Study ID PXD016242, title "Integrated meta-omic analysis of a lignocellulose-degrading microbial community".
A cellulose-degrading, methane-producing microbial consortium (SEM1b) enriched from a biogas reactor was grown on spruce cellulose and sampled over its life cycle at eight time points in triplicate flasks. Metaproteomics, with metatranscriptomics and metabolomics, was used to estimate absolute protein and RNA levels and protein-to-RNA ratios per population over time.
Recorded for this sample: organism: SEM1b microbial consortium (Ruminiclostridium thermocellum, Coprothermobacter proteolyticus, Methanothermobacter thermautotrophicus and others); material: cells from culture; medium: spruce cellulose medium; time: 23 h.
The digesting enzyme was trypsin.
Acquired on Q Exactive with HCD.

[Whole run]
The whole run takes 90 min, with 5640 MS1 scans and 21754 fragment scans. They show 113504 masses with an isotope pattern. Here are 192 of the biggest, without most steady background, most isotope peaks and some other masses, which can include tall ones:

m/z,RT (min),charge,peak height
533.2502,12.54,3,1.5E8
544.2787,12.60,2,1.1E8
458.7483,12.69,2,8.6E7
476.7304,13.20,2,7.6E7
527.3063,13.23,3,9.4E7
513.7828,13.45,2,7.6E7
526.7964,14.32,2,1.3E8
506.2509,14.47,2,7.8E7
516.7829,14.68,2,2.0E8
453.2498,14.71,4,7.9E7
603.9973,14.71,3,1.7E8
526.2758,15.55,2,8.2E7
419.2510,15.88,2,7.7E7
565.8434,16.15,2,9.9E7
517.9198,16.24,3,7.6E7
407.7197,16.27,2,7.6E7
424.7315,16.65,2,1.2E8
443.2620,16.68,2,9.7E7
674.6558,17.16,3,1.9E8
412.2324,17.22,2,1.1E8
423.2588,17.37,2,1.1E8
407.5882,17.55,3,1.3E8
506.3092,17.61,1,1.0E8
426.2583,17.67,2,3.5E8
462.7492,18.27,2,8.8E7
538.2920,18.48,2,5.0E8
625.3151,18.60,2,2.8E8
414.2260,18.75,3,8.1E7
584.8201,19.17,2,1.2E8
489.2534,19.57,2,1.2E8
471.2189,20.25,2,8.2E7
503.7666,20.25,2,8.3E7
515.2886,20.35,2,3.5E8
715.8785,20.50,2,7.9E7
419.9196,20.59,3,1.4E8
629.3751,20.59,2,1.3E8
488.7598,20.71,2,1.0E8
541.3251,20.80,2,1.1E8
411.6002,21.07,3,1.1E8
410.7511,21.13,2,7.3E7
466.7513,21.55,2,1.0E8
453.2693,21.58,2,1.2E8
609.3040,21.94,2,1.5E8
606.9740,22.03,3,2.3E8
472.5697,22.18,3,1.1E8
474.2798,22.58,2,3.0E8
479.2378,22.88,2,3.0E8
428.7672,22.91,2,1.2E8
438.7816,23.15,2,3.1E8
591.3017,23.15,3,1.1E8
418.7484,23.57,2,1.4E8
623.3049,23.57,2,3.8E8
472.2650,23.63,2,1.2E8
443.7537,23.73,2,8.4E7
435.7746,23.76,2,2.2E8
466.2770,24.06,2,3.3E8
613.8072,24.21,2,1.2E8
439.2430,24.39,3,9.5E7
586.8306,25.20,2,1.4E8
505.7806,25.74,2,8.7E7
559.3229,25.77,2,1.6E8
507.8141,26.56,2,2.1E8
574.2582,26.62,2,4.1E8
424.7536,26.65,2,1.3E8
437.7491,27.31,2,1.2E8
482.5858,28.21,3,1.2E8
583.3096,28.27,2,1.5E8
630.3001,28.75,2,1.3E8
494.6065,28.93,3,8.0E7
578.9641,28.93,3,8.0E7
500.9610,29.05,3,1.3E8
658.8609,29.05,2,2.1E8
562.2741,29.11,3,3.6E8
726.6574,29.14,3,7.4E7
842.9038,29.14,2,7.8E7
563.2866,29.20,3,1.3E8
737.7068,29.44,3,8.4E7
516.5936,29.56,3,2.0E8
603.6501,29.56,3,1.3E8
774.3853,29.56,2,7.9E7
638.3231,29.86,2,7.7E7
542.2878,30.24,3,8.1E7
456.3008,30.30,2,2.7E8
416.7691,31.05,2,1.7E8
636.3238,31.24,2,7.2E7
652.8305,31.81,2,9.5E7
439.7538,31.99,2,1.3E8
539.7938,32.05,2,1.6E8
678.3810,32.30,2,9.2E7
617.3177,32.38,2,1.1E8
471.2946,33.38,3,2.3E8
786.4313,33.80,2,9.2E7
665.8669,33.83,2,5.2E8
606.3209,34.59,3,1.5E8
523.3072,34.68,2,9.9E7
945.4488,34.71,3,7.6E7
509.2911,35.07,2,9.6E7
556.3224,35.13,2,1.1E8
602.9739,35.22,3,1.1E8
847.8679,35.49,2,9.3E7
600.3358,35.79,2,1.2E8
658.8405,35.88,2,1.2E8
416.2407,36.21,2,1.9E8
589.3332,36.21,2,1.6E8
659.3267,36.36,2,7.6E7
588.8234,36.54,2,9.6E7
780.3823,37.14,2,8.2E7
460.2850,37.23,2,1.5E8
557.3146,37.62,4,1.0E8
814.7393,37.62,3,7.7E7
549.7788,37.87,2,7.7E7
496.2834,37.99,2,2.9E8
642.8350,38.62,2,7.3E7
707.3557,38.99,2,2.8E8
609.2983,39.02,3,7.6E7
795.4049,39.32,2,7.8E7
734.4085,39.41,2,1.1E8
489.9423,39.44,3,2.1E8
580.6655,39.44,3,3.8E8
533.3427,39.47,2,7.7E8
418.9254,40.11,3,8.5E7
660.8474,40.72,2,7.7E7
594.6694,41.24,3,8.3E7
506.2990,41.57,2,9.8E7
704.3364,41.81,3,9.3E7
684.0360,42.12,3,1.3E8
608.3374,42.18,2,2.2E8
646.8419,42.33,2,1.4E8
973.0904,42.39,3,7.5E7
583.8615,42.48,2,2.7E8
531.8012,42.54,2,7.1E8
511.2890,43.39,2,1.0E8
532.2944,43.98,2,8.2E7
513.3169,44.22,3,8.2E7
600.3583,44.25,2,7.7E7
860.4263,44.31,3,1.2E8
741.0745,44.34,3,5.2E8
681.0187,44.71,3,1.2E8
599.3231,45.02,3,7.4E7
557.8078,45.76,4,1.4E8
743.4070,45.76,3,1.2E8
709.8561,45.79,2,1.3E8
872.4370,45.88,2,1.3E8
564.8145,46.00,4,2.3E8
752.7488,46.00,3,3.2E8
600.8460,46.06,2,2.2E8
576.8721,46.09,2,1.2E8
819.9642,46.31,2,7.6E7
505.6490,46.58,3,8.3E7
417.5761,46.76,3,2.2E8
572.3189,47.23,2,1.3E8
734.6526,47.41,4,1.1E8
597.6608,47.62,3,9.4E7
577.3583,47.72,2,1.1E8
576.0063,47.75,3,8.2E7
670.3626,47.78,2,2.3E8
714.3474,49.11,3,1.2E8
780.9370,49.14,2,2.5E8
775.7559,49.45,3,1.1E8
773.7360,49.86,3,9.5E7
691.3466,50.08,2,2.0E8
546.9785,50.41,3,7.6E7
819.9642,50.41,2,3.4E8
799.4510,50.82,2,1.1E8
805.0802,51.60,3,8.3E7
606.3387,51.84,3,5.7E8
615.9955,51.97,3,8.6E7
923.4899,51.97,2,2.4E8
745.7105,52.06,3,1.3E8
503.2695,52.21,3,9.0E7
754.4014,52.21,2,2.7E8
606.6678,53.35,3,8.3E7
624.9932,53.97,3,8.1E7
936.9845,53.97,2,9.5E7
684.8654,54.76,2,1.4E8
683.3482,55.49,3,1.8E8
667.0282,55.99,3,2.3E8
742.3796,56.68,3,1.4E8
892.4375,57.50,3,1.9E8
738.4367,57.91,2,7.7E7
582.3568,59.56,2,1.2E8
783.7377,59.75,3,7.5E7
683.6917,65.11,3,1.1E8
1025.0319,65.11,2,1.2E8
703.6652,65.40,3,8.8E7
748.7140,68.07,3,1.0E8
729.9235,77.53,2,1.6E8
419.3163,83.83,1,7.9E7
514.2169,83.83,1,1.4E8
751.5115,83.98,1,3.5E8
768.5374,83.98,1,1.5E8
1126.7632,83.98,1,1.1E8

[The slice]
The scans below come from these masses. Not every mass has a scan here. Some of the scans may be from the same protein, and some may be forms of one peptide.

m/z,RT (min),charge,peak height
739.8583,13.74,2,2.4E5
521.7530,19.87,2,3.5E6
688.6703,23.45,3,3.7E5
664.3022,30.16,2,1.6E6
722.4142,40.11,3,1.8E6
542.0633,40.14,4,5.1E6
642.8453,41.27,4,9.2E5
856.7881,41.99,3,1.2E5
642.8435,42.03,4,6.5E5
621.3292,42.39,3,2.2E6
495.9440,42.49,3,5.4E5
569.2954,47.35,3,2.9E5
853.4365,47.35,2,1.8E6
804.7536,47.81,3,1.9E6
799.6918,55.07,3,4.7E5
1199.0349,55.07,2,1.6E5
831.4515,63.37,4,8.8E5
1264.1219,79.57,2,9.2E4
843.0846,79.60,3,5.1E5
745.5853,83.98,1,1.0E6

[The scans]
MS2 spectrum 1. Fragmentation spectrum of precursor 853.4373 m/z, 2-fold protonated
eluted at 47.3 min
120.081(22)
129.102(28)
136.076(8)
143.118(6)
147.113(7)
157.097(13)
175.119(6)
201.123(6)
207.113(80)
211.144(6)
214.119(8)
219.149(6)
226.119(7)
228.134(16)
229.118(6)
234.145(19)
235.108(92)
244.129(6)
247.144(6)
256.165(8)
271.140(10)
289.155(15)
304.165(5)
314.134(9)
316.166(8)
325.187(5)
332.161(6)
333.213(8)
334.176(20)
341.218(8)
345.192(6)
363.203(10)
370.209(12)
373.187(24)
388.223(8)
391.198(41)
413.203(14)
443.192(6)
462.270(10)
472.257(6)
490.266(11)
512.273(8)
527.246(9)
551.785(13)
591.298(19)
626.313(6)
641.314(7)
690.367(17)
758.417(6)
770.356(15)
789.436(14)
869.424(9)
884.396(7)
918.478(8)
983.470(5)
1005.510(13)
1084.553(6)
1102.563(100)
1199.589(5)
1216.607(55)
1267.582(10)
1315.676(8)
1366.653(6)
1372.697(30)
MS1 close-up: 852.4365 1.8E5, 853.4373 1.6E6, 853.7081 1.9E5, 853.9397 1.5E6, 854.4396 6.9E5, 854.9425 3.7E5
Leading candidate: SFVGVNPSEVVEEVSK
P(correct): 0.99
Annotation: 147.113 = y1+ +K; 234.145 = y2+ +S; 333.213 = y3+ +V; 591.298 = y5+ +EE; 690.367 = y6+ +V; 789.436 = y7+ +V; 918.478 = y8+ +E; 1005.510 = y9+ +S; 1102.563 = y10+ +P; 551.785 = y10++; 1216.607 = y11+ +N; 1315.676 = y12+ +V; 1372.697 = y13+ +G; 235.108 = b2+ +SF; 334.176 = b3+ +V; 391.198 = b4+ +G; 490.266 = b5+ +V; 129.102 = y1-H2O+; 1084.553 = y10-H2O+; 1199.589 = y11-NH3+; 316.166 = b3-H2O+; 373.187 = b4-H2O+; 472.257 = b5-H2O+; 207.113 = a2+; 363.203 = a4+; 462.270 = a5+; 157.097 = internal-VG; 201.123 = internal-EV-CO; 214.119 = internal-VN; 219.149 = internal-FV-CO; 229.118 = internal-EV; 247.144 = internal-FV; 256.165 = internal-VGV; 271.140 = internal-GVN; 304.165 = internal-FVG; 314.134 = internal-PSE; 370.209 = internal-VGVN; 413.203 = internal-PSEV; 512.273 = internal-PSEVV; 641.314 = internal-PSEVVE; 120.081 = Imm-F

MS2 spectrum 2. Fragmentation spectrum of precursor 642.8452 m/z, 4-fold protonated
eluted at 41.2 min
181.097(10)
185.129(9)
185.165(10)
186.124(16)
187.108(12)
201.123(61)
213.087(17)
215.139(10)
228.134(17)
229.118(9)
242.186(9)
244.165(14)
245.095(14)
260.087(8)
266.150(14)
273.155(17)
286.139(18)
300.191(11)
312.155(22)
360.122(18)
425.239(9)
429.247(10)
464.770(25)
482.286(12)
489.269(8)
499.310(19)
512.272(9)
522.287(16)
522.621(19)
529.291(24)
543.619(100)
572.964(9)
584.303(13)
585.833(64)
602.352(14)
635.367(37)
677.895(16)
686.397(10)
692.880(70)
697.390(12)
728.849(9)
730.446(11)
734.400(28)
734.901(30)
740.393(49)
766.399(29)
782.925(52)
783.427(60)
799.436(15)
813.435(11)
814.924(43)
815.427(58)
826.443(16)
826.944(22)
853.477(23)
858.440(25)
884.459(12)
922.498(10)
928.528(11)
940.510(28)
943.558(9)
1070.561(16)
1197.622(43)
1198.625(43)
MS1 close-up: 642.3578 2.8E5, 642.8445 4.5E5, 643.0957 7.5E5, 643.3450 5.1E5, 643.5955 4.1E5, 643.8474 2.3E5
Leading candidate: GVSGKPDVLSPM[+15.9949]DVLEAATSVPARR
P(correct): 0.99
Annotation: 499.310 = y4+; 928.528 = y9+; 464.770 = y9++; 529.291 = y10++ +E; 585.833 = y11++ +L; 635.367 = y12++ +V; 692.880 = y13++ +D; 766.399 = y14++ +M[+15.9949]; 814.924 = y15++ +P; 543.619 = y15+++; 858.440 = y16++ +S; 1070.561 = y20++; 429.247 = b5+; 740.393 = b8+ +PDV; 853.477 = b9+ +L; 940.510 = b10+ +S; 1197.622 = b24++; 482.286 = y4-NH3+; 734.400 = y14-CH4SO++; 782.925 = y15-CH4SO++; 826.443 = y16-CH4SO++; 922.498 = b10-H2O+; 186.124 = internal-GK; 187.108 = internal-VS; 201.123 = internal-LS; 213.087 = internal-PD; 245.095 = internal-PM[+15.9949]; 273.155 = internal-SGK; 300.191 = internal-VLS; 312.155 = internal-PDV; 360.122 = internal-PM[+15.9949]D; 425.239 = internal-PDVL; 512.272 = internal-PDVLS; 734.901 = y14-CH4SO++ isotope; 783.427 = y15-CH4SO++ isotope; 815.427 = y15++ isotope; 826.944 = y16-CH4SO++ isotope

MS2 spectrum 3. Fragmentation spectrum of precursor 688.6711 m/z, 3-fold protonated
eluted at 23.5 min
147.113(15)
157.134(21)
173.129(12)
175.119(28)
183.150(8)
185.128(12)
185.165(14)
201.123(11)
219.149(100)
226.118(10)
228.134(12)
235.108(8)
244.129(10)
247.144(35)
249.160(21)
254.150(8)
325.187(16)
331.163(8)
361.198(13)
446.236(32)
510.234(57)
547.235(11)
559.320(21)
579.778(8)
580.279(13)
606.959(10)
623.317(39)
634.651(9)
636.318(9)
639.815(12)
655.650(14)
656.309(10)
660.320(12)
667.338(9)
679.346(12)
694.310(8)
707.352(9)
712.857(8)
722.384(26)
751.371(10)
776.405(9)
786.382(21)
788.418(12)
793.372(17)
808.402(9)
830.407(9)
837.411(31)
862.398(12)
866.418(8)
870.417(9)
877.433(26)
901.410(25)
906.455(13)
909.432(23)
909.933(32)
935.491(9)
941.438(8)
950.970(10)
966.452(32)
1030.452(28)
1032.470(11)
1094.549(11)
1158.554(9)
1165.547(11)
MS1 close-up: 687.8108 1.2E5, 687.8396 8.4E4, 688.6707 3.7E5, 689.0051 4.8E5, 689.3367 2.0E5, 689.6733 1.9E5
Leading candidate: VFSDKTDLKEDYISTM[+15.9949]R
P(correct): 0.99
Annotation: 175.119 = y1+ +R; 510.234 = y4+ +STM[+15.9949]; 623.317 = y5+ +I; 786.382 = y6+ +Y; 901.410 = y7+ +D; 1030.452 = y8+ +E; 1158.554 = y9+ +K; 579.778 = y9++; 636.318 = y10++ +L; 808.402 = y13++ +KTD; 909.432 = y15++ +SD; 655.650 = y16+++ +F; 247.144 = b2+ +VF; 793.372 = b7+; 906.455 = b8+ +L; 639.815 = b11++ +KED; 446.236 = y4-CH4SO+; 559.320 = y5-CH4SO+; 722.384 = y6-CH4SO+; 837.411 = y7-CH4SO+; 966.452 = y8-CH4SO+; 1094.549 = y9-CH4SO+; 776.405 = y13-CH4SO++; 877.433 = y15-CH4SO++; 331.163 = b6-NH3++; 219.149 = a2+; 667.338 = p-CH4SO+++; 173.129 = internal-IS-CO; 201.123 = internal-IS; 235.108 = internal-FS; 244.129 = internal-DK; 909.933 = y15++ isotope

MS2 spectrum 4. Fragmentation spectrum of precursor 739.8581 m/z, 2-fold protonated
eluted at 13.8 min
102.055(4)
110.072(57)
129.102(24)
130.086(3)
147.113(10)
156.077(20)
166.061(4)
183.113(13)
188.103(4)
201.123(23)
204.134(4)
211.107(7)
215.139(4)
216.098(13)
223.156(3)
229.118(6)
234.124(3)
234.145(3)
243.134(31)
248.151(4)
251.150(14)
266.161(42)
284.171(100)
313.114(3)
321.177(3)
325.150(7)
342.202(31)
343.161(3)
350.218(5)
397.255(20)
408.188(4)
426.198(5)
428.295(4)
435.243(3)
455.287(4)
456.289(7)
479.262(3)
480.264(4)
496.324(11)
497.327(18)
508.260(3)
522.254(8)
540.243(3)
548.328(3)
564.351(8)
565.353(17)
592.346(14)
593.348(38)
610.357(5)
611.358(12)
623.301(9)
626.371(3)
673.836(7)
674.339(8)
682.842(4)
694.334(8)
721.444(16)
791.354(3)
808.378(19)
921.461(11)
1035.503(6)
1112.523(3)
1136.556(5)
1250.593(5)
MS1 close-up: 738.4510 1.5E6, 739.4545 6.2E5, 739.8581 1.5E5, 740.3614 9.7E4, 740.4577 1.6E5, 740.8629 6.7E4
Leading candidate: EVNTNINATSNSSK
P(correct): 0.99
Annotation: 147.113 = y1+ +K; 234.145 = y2+ +S; 321.177 = y3+ +S; 522.254 = y5+ +SN; 623.301 = y6+ +T; 694.334 = y7+ +A; 808.378 = y8+ +N; 921.461 = y9+ +I; 1035.503 = y10+ +N; 1136.556 = y11+ +T; 1250.593 = y12+ +N; 229.118 = b2+ +EV; 343.161 = b3+ +N; 129.102 = y1-H2O+; 130.086 = y1-NH3+; 791.354 = y8-NH3+; 211.107 = b2-H2O+; 325.150 = b3-H2O+; 426.198 = b4-H2O+; 540.243 = b5-H2O+; 102.055 = a1+; 201.123 = a2+

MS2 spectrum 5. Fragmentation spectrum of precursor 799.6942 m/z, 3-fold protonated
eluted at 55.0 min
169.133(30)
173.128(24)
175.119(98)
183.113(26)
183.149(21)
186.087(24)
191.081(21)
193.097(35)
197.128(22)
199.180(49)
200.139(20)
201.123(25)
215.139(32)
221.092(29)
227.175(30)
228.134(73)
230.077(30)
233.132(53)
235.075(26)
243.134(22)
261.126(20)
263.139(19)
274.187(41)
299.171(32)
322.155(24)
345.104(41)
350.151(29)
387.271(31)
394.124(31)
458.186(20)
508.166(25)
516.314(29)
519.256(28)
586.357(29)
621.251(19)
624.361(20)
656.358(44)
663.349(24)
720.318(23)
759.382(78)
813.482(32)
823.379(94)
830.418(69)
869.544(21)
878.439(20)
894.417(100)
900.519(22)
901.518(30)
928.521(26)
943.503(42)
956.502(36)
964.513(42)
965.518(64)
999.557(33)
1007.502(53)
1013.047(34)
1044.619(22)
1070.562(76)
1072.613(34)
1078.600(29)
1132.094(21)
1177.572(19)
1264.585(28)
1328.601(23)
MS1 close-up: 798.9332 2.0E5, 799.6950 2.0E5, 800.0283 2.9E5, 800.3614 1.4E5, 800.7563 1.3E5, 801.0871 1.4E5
Leading candidate: LNDDYVYWSSM[+15.9949]LAC[+57.0215]M[+15.9949]ELVR
P(correct): 0.99
Annotation: 175.119 = y1+ +R; 274.187 = y2+ +V; 387.271 = y3+ +L; 516.314 = y4+ +E; 663.349 = y5+ +M[+15.9949]; 823.379 = y6+ +C[+57.0215]; 894.417 = y7+ +A; 1007.502 = y8+ +L; 1328.601 = y11+ +SSM[+15.9949]; 228.134 = b2+ +LN; 458.186 = b4+ +DD; 621.251 = b5+ +Y; 720.318 = b6+ +V; 759.382 = y6-CH4SO+; 830.418 = y7-CH4SO+; 943.503 = y8-CH4SO+; 1177.572 = y10-CH4SO+; 200.139 = a2+; 345.104 = internal-NDD; 394.124 = internal-DDY; 508.166 = internal-NDDY

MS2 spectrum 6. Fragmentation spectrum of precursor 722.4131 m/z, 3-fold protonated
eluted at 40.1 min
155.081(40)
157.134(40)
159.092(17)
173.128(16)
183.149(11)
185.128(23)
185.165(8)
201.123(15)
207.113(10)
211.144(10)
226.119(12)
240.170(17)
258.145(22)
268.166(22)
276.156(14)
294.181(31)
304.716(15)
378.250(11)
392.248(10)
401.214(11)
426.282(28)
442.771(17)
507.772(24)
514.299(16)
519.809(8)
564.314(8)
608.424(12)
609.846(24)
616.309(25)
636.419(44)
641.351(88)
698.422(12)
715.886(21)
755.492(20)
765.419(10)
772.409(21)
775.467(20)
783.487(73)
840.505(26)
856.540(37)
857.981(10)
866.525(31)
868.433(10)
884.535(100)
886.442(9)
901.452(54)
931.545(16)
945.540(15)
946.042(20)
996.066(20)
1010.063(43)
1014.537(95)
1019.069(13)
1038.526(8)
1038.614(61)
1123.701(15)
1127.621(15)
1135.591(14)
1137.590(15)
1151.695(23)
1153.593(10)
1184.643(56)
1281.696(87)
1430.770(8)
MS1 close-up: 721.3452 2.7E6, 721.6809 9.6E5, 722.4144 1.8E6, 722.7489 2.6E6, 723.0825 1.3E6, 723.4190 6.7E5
Leading candidate: VGIRPIFTPGIIERPGWEK
P(correct): 0.99
Annotation: 276.156 = y2+ +EK; 616.309 = y5+ +PGW; 772.409 = y6+ +R; 901.452 = y7+ +E; 1014.537 = y8+ +I; 507.772 = y8++; 1127.621 = y9+ +I; 564.314 = y9++; 1184.643 = y10+ +G; 1281.696 = y11+ +P; 641.351 = y11++; 426.282 = b4+; 636.419 = b6+ +PI; 783.487 = b7+ +F; 392.248 = b7++; 884.535 = b8+ +T; 442.771 = b8++; 1038.614 = b10+ +PG; 519.809 = b10++; 1151.695 = b11+ +I; 775.467 = b14++ +IER; 945.540 = b17++ +PGW; 1010.063 = b18++ +E; 258.145 = y2-H2O+; 996.066 = y17-H2O++; 866.525 = b8-H2O+; 608.424 = a6+; 755.492 = a7+; 856.540 = a8+; 1123.701 = a11+; 155.081 = internal-PG; 183.149 = internal-PI-CO; 211.144 = internal-PI; 268.166 = internal-PGI; 159.092 = Imm-W; 946.042 = b17++ isotope

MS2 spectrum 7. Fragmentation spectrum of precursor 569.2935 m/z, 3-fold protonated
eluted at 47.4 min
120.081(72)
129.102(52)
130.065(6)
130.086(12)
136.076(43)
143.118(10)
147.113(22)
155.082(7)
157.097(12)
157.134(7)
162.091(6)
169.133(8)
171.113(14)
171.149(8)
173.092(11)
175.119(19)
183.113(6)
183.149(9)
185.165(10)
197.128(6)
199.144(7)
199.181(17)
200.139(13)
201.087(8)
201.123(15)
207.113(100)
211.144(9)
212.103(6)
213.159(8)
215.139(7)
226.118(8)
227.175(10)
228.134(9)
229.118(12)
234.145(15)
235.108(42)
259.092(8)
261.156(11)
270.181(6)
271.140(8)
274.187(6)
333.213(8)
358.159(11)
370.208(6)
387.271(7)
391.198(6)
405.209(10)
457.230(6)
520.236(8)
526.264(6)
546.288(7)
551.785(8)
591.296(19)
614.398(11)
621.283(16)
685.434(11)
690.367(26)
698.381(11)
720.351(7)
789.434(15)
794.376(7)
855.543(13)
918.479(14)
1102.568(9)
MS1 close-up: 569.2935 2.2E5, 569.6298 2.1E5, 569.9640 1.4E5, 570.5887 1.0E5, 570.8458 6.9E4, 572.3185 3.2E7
Same neutral mass as scan 1, at another charge and at about the same time. Recurring here: that scan's y2+, y3+, y5+, y6+, y7+, y8+, y10+ and y10++.
Leading candidate: SFVGVNPSEVVEEVSK
P(correct): 0.99
Annotation: 147.113 = y1+ +K; 234.145 = y2+ +S; 333.213 = y3+ +V; 591.296 = y5+ +EE; 690.367 = y6+ +V; 789.434 = y7+ +V; 918.479 = y8+ +E; 1102.568 = y10+ +PS; 551.785 = y10++; 235.108 = b2+ +SF; 391.198 = b4+ +VG; 129.102 = y1-H2O+; 130.086 = y1-NH3+; 207.113 = a2+; 157.097 = internal-VG; 171.149 = internal-VV-CO; 199.144 = internal-VV; 201.123 = internal-EV-CO; 212.103 = internal-NP; 229.118 = internal-EV; 259.092 = internal-EE; 271.140 = internal-GVN; 358.159 = internal-VEE; 370.208 = internal-VGVN; 457.230 = internal-EVVE; 120.081 = Imm-F

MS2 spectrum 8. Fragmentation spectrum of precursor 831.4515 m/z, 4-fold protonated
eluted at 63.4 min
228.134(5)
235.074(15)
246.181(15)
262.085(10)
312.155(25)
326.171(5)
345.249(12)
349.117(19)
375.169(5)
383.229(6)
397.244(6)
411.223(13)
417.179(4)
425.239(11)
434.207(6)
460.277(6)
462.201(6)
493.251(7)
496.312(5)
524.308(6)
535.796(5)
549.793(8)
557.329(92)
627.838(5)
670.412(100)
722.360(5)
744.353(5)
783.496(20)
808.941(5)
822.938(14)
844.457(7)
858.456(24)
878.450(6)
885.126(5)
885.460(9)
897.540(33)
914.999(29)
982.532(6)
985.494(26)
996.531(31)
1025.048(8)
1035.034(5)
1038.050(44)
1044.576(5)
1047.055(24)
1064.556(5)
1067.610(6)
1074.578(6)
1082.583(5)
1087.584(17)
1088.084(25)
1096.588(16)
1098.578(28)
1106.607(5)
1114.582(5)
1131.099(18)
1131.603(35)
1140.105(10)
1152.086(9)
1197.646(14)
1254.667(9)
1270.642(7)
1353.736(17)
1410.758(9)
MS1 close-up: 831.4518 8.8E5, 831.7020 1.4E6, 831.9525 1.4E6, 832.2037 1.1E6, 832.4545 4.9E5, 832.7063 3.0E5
Leading candidate: TEELRDLGALVGVGPHALYTVSM[+15.9949]NILPDVVK
P(correct): 0.99
Annotation: 246.181 = y2+ +VK; 345.249 = y3+ +V; 460.277 = y4+ +D; 557.329 = y5+ +P; 670.412 = y6+ +L; 783.496 = y7+ +I; 897.540 = y8+ +N; 1044.576 = y9+ +M[+15.9949]; 1131.603 = y10+ +S; 1074.578 = y30+++; 744.353 = b6+; 985.494 = b9+ +LGA; 493.251 = b9++; 1098.578 = b10+ +L; 549.793 = b10++; 1197.646 = b11+ +V; 1254.667 = b12+ +G; 627.838 = b12++; 1353.736 = b13+ +V; 1410.758 = b14+ +G; 822.938 = b16++ +PH; 858.456 = b17++ +A; 914.999 = b18++ +L; 996.531 = b19++ +Y; 1047.055 = b20++ +T; 1096.588 = b21++ +V; 1140.105 = b22++ +S; 1270.642 = b24++ +M[+15.9949]N; 885.126 = b25+++ +I; 1067.610 = y10-CH4SO+; 1114.582 = y10-NH3+; 1038.050 = b20-H2O++; 1087.584 = b21-H2O++; 1088.084 = b21-NH3++; 1131.099 = b22-H2O++; 228.134 = internal-NI; 235.074 = internal-SM[+15.9949]; 262.085 = internal-M[+15.9949]N; 312.155 = internal-PDV; 326.171 = internal-LPD; 349.117 = internal-SM[+15.9949]N; 375.169 = internal-M[+15.9949]NI; 411.223 = internal-PDVV; 425.239 = internal-LPDV; 462.201 = internal-SM[+15.9949]NI; 885.460 = b25+++ isotope

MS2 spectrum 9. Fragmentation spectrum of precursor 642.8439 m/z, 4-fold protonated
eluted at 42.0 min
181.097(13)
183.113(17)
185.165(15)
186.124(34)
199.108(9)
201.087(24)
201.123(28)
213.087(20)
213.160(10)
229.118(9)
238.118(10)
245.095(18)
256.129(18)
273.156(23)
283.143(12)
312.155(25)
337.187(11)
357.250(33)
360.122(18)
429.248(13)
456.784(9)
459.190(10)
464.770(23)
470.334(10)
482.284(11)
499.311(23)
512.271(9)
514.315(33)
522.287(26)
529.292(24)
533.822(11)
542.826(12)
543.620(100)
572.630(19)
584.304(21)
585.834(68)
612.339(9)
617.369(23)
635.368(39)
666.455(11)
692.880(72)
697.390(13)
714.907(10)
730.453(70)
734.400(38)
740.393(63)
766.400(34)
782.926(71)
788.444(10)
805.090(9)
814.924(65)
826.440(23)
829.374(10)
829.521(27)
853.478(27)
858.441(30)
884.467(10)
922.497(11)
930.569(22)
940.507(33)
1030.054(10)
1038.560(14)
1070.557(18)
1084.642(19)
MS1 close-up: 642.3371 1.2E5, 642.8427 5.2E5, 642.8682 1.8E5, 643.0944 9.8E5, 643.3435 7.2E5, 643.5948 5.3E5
The same precursor as scan 2. Recurring here: scan 2's y11++, y12++, y13++, y14++, y15++, y15+++, y16++ and y20++.
Leading candidate: GVSGKPDVLSPM[+15.9949]DVLEAATSVPARR
P(correct): 0.90
Annotation: 499.311 = y4+; 464.770 = y9++; 529.292 = y10++ +E; 585.834 = y11++ +L; 635.368 = y12++ +V; 692.880 = y13++ +D; 766.400 = y14++ +M[+15.9949]; 814.924 = y15++ +P; 543.620 = y15+++; 858.441 = y16++ +S; 572.630 = y16+++; 1070.557 = y20++; 429.248 = b5+; 740.393 = b8+ +PDV; 853.478 = b9+ +L; 940.507 = b10+ +S; 482.284 = y4-NH3+; 734.400 = y14-CH4SO++; 782.926 = y15-CH4SO++; 826.440 = y16-CH4SO++; 1038.560 = y20-CH4SO++; 283.143 = b4-H2O+; 922.497 = b10-H2O+; 183.113 = internal-LS-H2O; 185.165 = internal-VL-CO; 186.124 = internal-GK; 201.087 = internal-EA; 201.123 = internal-LS; 213.087 = internal-PD; 213.160 = internal-VL; 245.095 = internal-PM[+15.9949]; 273.156 = internal-SGK; 312.155 = internal-PDV; 360.122 = internal-PM[+15.9949]D; 459.190 = internal-PM[+15.9949]DV; 512.271 = internal-PDVLS

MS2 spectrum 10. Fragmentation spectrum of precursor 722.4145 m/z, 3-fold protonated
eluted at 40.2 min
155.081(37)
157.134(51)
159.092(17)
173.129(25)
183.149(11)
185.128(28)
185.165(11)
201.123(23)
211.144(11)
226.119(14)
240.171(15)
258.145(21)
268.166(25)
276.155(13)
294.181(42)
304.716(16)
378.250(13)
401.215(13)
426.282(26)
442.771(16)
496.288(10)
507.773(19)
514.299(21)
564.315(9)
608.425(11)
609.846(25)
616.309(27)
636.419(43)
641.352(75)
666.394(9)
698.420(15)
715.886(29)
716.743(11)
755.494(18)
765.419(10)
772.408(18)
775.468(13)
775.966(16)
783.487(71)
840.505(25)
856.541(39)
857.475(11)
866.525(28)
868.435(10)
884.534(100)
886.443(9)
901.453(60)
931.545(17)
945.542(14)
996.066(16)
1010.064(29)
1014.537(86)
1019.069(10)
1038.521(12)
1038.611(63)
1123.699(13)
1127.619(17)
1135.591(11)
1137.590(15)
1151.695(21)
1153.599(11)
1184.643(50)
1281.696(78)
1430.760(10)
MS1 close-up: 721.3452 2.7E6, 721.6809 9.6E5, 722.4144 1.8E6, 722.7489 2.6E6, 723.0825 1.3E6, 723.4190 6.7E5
Same precursor as scan 6 and at about the same time. Shared peaks include scan 6's y7+, y8+, y8++, y9+, y9++, y10+, y11+ and y11++.
Leading candidate: VGIRPIFTPGIIERPGWEK
P(correct): 0.99
Annotation: 276.155 = y2+ +EK; 616.309 = y5+ +PGW; 772.408 = y6+ +R; 901.453 = y7+ +E; 1014.537 = y8+ +I; 507.773 = y8++; 1127.619 = y9+ +I; 564.315 = y9++; 1184.643 = y10+ +G; 1281.696 = y11+ +P; 641.352 = y11++; 426.282 = b4+; 636.419 = b6+ +PI; 783.487 = b7+ +F; 884.534 = b8+ +T; 442.771 = b8++; 1038.611 = b10+ +PG; 1151.695 = b11+ +I; 775.468 = b14++ +IER; 945.542 = b17++ +PGW; 1010.064 = b18++ +E; 258.145 = y2-H2O+; 996.066 = y17-H2O++; 866.525 = b8-H2O+; 608.425 = a6+; 755.494 = a7+; 856.541 = a8+; 1123.699 = a11+; 716.743 = p-NH3+++; 155.081 = internal-PG; 183.149 = internal-PI-CO; 211.144 = internal-PI; 268.166 = internal-PGI; 496.288 = internal-IERP; 666.394 = internal-PGIIER; 159.092 = Imm-W; 775.966 = b14++ isotope

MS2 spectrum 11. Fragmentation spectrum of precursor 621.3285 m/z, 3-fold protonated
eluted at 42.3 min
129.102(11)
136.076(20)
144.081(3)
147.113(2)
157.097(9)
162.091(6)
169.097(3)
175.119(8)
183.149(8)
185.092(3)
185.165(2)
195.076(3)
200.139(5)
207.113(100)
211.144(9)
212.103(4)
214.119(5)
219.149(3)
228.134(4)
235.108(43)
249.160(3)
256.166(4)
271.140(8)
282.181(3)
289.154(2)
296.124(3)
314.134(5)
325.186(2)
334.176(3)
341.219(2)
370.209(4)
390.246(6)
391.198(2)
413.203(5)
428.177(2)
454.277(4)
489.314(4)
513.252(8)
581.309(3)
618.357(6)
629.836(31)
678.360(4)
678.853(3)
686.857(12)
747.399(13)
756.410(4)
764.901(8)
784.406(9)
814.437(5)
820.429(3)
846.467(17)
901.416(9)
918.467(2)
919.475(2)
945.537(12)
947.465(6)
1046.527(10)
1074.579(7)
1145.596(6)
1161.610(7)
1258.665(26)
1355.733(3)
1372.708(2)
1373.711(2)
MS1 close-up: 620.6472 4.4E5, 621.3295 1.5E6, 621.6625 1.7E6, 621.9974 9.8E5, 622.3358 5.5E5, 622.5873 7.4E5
Relative to scan 1, the neutral mass is about 156.10 Da heavier. Recurring here: that scan's b2+, b3+ and b4+. Moved by the same mass: that scan's y2+ to 390.246 (y3+ here), y3+ to 489.314 (y4+ here), y5+ to 747.399 (y6+ here), y6+ to 846.467 (y7+ here), y7+ to 945.537 (y8+ here).
Leading candidate: SFVGVNPSEVVEEVSKR
P(correct): 0.99
Annotation: 175.119 = y1+ +R; 390.246 = y3+ +SK; 489.314 = y4+ +V; 618.357 = y5+ +E; 747.399 = y6+ +E; 846.467 = y7+ +V; 945.537 = y8+ +V; 1074.579 = y9+ +E; 1161.610 = y10+ +S; 581.309 = y10++; 1258.665 = y11+ +P; 629.836 = y11++; 1372.708 = y12+ +N; 686.857 = y12++; 764.901 = y14++ +GV; 814.437 = y15++ +V; 235.108 = b2+ +SF; 334.176 = b3+ +V; 391.198 = b4+ +G; 207.113 = a2+; 129.102 = internal-VG-CO; 157.097 = internal-VG; 185.092 = internal-PS; 212.103 = internal-NP; 214.119 = internal-VN; 256.166 = internal-VGV; 271.140 = internal-GVN; 296.124 = internal-PSE-H2O; 314.134 = internal-PSE; 370.209 = internal-VGVN; 413.203 = internal-PSEV; 428.177 = internal-NPSE; 1373.711 = y12+ isotope

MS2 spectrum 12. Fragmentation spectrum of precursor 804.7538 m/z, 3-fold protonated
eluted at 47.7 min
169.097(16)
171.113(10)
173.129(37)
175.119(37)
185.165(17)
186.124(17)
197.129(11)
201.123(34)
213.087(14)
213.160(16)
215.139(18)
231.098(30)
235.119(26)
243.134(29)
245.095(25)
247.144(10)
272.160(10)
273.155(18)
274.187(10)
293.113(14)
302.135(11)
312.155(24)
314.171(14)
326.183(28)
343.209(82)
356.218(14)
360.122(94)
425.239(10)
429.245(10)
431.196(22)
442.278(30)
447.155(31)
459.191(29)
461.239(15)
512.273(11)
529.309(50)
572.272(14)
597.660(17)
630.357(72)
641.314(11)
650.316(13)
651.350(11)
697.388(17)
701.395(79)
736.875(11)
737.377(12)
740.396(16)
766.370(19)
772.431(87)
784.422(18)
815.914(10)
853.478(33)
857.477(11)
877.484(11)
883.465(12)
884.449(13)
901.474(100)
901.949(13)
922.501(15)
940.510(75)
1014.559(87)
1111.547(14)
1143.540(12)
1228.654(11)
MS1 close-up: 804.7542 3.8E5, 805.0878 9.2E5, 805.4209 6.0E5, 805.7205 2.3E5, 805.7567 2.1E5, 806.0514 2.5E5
Compared with scan 9, this peptide measures about 156.11 Da lighter. The peaks in common include that scan's b5+, b8+, b9+ and b10+. Moved by the same mass, divided by the ion's charge: that scan's y4+ to 343.209 (y3+ here), y15++ to 736.875 (y14++ here).
Leading candidate: GVSGKPDVLSPM[+15.9949]DVLEAATSVPAR
P(correct): 0.99
Annotation: 175.119 = y1+ +R; 343.209 = y3+ +PA; 442.278 = y4+ +V; 529.309 = y5+ +S; 630.357 = y6+ +T; 701.395 = y7+ +A; 772.431 = y8+ +A; 901.474 = y9+ +E; 1014.559 = y10+ +L; 1228.654 = y12+ +DV; 736.875 = y14++ +PM[+15.9949]; 429.245 = b5+; 740.396 = b8+ +PDV; 853.478 = b9+ +L; 940.510 = b10+ +S; 650.316 = b13++ +PM[+15.9949]D; 326.183 = y3-NH3+; 883.465 = y9-H2O+; 884.449 = y9-NH3+; 922.501 = b10-H2O+; 169.097 = internal-PA; 173.129 = internal-LS-CO; 185.165 = internal-VL-CO; 186.124 = internal-GK; 197.129 = internal-VP; 201.123 = internal-LS; 213.087 = internal-PD; 213.160 = internal-VL; 215.139 = internal-LE-CO; 243.134 = internal-LE; 245.095 = internal-PM[+15.9949]; 273.155 = internal-SGK; 312.155 = internal-PDV; 314.171 = internal-LEA; 360.122 = internal-PM[+15.9949]D; 425.239 = internal-PDVL; 447.155 = internal-SPM[+15.9949]D; 459.191 = internal-PM[+15.9949]DV; 512.273 = internal-PDVLS; 572.272 = internal-PM[+15.9949]DVL; 737.377 = y14++ isotope

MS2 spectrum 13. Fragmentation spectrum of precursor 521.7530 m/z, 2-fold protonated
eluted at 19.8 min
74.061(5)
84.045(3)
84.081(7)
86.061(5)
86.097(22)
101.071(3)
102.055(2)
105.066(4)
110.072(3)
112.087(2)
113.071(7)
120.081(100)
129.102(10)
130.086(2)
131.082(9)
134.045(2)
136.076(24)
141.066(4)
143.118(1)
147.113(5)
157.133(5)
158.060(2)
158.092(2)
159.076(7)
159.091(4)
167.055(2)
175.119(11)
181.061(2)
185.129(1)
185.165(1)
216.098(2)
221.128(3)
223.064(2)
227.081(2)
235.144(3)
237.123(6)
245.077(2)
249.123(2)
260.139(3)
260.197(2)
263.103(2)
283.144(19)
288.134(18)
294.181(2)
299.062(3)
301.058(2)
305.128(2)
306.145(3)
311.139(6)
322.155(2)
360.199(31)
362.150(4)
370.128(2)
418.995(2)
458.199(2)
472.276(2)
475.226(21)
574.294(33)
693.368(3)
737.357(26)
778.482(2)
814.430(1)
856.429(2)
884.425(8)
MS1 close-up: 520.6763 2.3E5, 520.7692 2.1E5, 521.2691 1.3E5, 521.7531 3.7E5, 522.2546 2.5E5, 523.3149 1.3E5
Leading candidate: GTFYVDGQR
P(correct): 0.99
Annotation: 175.119 = y1+ +R; 360.199 = y3+ +GQ; 475.226 = y4+ +D; 574.294 = y5+ +V; 737.357 = y6+ +Y; 884.425 = y7+ +F; 159.076 = b2+ +GT; 306.145 = b3+ +F; 158.092 = y1-NH3+; 458.199 = y4-NH3+; 141.066 = b2-H2O+; 288.134 = b3-H2O+; 131.082 = a2+; 221.128 = internal-TF-CO; 249.123 = internal-TF; 283.144 = internal-FY-CO; 311.139 = internal-FY; 74.061 = Imm-T; 84.045 = Imm-Q-NH3; 101.071 = Imm-Q; 112.087 = Imm-R-NH3; 120.081 = Imm-F; 136.076 = Imm-Y

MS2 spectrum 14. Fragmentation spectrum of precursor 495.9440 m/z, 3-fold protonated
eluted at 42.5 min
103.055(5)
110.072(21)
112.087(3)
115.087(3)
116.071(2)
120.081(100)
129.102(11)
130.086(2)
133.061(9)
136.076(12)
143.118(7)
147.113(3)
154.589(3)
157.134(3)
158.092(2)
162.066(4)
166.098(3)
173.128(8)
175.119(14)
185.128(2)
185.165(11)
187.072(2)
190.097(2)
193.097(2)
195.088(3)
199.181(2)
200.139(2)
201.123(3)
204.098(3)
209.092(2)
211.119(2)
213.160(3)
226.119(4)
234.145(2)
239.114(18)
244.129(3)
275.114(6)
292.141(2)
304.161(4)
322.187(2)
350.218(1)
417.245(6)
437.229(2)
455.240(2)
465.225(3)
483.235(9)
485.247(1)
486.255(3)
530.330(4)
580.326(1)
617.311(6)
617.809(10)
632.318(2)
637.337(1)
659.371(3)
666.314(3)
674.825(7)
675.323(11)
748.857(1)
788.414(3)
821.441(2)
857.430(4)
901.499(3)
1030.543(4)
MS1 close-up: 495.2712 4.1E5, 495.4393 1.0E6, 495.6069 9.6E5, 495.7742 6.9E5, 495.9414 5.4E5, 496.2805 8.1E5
Leading candidate: VLDKEIEELIER
P(correct): 0.99
Annotation: 175.119 = y1+ +R; 304.161 = y2+ +E; 417.245 = y3+ +I; 530.330 = y4+ +L; 659.371 = y5+ +E; 788.414 = y6+ +E; 901.499 = y7+ +I; 1030.543 = y8+ +E; 637.337 = y10++ +DK; 213.160 = b2+ +VL; 158.092 = y1-NH3+; 185.165 = a2+; 112.087 = Imm-R-NH3

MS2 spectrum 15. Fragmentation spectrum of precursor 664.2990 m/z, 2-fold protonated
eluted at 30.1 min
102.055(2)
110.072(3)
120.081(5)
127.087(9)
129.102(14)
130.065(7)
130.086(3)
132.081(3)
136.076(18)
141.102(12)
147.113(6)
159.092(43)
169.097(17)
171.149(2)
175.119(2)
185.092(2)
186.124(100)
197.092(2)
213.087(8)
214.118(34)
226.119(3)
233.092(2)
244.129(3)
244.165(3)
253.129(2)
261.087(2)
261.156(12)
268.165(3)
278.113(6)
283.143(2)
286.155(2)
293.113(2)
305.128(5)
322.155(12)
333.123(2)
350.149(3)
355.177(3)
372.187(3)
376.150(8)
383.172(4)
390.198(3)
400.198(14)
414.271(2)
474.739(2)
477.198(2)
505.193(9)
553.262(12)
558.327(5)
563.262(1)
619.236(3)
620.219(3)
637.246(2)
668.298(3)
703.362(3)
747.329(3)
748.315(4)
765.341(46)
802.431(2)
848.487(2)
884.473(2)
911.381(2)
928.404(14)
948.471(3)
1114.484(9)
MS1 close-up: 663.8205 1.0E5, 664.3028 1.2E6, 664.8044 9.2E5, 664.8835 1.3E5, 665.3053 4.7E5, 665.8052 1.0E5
Leading candidate: NVWYPDYENK
P(correct): 0.90
Annotation: 147.113 = y1+ +K; 261.156 = y2+ +N; 390.198 = y3+ +E; 553.262 = y4+ +Y; 765.341 = y6+ +PD; 383.172 = y6++; 928.404 = y7+ +Y; 1114.484 = y8+ +W; 214.118 = b2+ +NV; 400.198 = b3+ +W; 563.262 = b4+ +Y; 129.102 = y1-H2O+; 130.086 = y1-NH3+; 244.129 = y2-NH3+; 372.187 = y3-H2O+; 747.329 = y6-H2O+; 748.315 = y6-NH3+; 911.381 = y7-NH3+; 197.092 = b2-NH3+; 186.124 = a2+; 185.092 = internal-PD-CO; 213.087 = internal-PD; 286.155 = internal-VW; 293.113 = internal-YE; 322.155 = internal-WY-CO; 350.149 = internal-WY; 376.150 = internal-YPD; 505.193 = internal-PDYE; 619.236 = internal-PDYEN; 102.055 = Imm-E; 136.076 = Imm-Y; 159.092 = Imm-W

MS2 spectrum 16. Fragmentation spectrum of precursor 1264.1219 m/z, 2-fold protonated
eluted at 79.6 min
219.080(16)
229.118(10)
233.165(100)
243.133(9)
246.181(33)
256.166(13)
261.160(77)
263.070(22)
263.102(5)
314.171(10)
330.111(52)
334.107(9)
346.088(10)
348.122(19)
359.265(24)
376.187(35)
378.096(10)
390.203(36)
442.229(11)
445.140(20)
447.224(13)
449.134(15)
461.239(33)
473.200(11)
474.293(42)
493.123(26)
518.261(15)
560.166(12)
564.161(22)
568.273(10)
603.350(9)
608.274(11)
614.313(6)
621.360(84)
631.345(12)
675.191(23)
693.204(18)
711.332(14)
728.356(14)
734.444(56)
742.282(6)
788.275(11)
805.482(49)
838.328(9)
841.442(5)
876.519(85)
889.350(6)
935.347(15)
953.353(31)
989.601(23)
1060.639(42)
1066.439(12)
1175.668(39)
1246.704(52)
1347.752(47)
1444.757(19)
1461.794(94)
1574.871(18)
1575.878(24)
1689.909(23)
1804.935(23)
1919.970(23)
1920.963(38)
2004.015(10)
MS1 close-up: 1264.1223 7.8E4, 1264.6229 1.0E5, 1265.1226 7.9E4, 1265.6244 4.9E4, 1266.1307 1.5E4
Leading candidate: FIEAM[+15.9949]DDDINTADAIAAIFDIVK
P(correct): 0.99
Annotation: 246.181 = y2+ +VK; 359.265 = y3+ +I; 474.293 = y4+ +D; 621.360 = y5+ +F; 734.444 = y6+ +I; 805.482 = y7+ +A; 876.519 = y8+ +A; 989.601 = y9+ +I; 1060.639 = y10+ +A; 1175.668 = y11+ +D; 1246.704 = y12+ +A; 1347.752 = y13+ +T; 1461.794 = y14+ +N; 1574.871 = y15+ +I; 1689.909 = y16+ +D; 1804.935 = y17+ +D; 1919.970 = y18+ +D; 261.160 = b2+ +FI; 390.203 = b3+ +E; 461.239 = b4+ +A; 608.274 = b5+ +M[+15.9949]; 838.328 = b7+ +DD; 953.353 = b8+ +D; 1066.439 = b9+ +I; 603.350 = y5-H2O+; 1444.757 = y14-NH3+; 935.347 = b8-H2O+; 233.165 = a2+; 219.080 = internal-AM[+15.9949]; 229.118 = internal-DI; 243.133 = internal-IE; 256.166 = internal-AIA; 263.070 = internal-M[+15.9949]D; 263.102 = internal-FD; 314.171 = internal-IEA; 330.111 = internal-EAM[+15.9949]-H2O; 334.107 = internal-AM[+15.9949]D; 346.088 = internal-DDD; 348.122 = internal-EAM[+15.9949]; 376.187 = internal-IFD; 378.096 = internal-M[+15.9949]DD; 447.224 = internal-AIFD; 449.134 = internal-AM[+15.9949]DD; 493.123 = internal-M[+15.9949]DDD; 1575.878 = y15+ isotope; 1920.963 = y18+ isotope

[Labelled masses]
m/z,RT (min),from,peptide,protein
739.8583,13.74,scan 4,EVNTNINATSNSSK,cysS
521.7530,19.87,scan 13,GTFYVDGQR,"Amidohydrolase family, putative (B5Y8G3)"
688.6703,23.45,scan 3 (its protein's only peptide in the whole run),VFSDKTDLKEDYISTM[+15.9949]R,37kDa nucleoid-associated protein (A3DC72) (rests on one peptide)
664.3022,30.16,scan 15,NVWYPDYENK,"Amidohydrolase family, putative (B5Y8G3)"
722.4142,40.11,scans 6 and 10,VGIRPIFTPGIIERPGWEK,"Amidohydrolase family, putative (B5Y8G3)"
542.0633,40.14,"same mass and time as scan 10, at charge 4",VGIRPIFTPGIIERPGWEK,"Amidohydrolase family, putative (B5Y8G3)"
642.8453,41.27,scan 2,GVSGKPDVLSPM[+15.9949]DVLEAATSVPARR,"Amidohydrolase family, putative (B5Y8G3)"
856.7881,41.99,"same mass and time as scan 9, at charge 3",GVSGKPDVLSPM[+15.9949]DVLEAATSVPARR,"Amidohydrolase family, putative (B5Y8G3)"
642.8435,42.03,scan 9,GVSGKPDVLSPM[+15.9949]DVLEAATSVPARR,"Amidohydrolase family, putative (B5Y8G3)"
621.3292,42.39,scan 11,SFVGVNPSEVVEEVSKR,"Amidohydrolase family, putative (B5Y8G3)"
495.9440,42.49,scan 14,VLDKEIEELIER,cysS
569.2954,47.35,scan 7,SFVGVNPSEVVEEVSK,"Amidohydrolase family, putative (B5Y8G3)"
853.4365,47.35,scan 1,SFVGVNPSEVVEEVSK,"Amidohydrolase family, putative (B5Y8G3)"
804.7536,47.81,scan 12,GVSGKPDVLSPM[+15.9949]DVLEAATSVPAR,"Amidohydrolase family, putative (B5Y8G3)"
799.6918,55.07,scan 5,LNDDYVYWSSM[+15.9949]LAC[+57.0215]M[+15.9949]ELVR,"Amidohydrolase family, putative (B5Y8G3)"
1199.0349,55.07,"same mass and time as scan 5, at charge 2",LNDDYVYWSSM[+15.9949]LAC[+57.0215]M[+15.9949]ELVR,"Amidohydrolase family, putative (B5Y8G3)"
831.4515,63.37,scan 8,TEELRDLGALVGVGPHALYTVSM[+15.9949]NILPDVVK,"Amidohydrolase family, putative (B5Y8G3)"
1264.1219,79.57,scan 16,FIEAM[+15.9949]DDDINTADAIAAIFDIVK,cysS
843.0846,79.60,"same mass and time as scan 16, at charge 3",FIEAM[+15.9949]DDDINTADAIAAIFDIVK,cysS
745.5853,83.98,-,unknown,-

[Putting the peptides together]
- Scans 1, 2, 5, 6, 7, 8, 9, 10, 11, 12, 13 and 15: 9 peptides of Amidohydrolase family, putative (COPRO5265_0712, B5Y8G3, Coprothermobacter proteolyticus). These scans cover residues 7-16, 21-29, 87-105, 128-146, 151-181, 304-328 and 391-407 of its 418 residues.
- Scans 4, 14 and 16: 3 peptides of Cysteine--tRNA ligase (cysS, A3DH43, Acetivibrio thermocellus). These scans cover residues 354-390 and 417-428 of its 468 residues.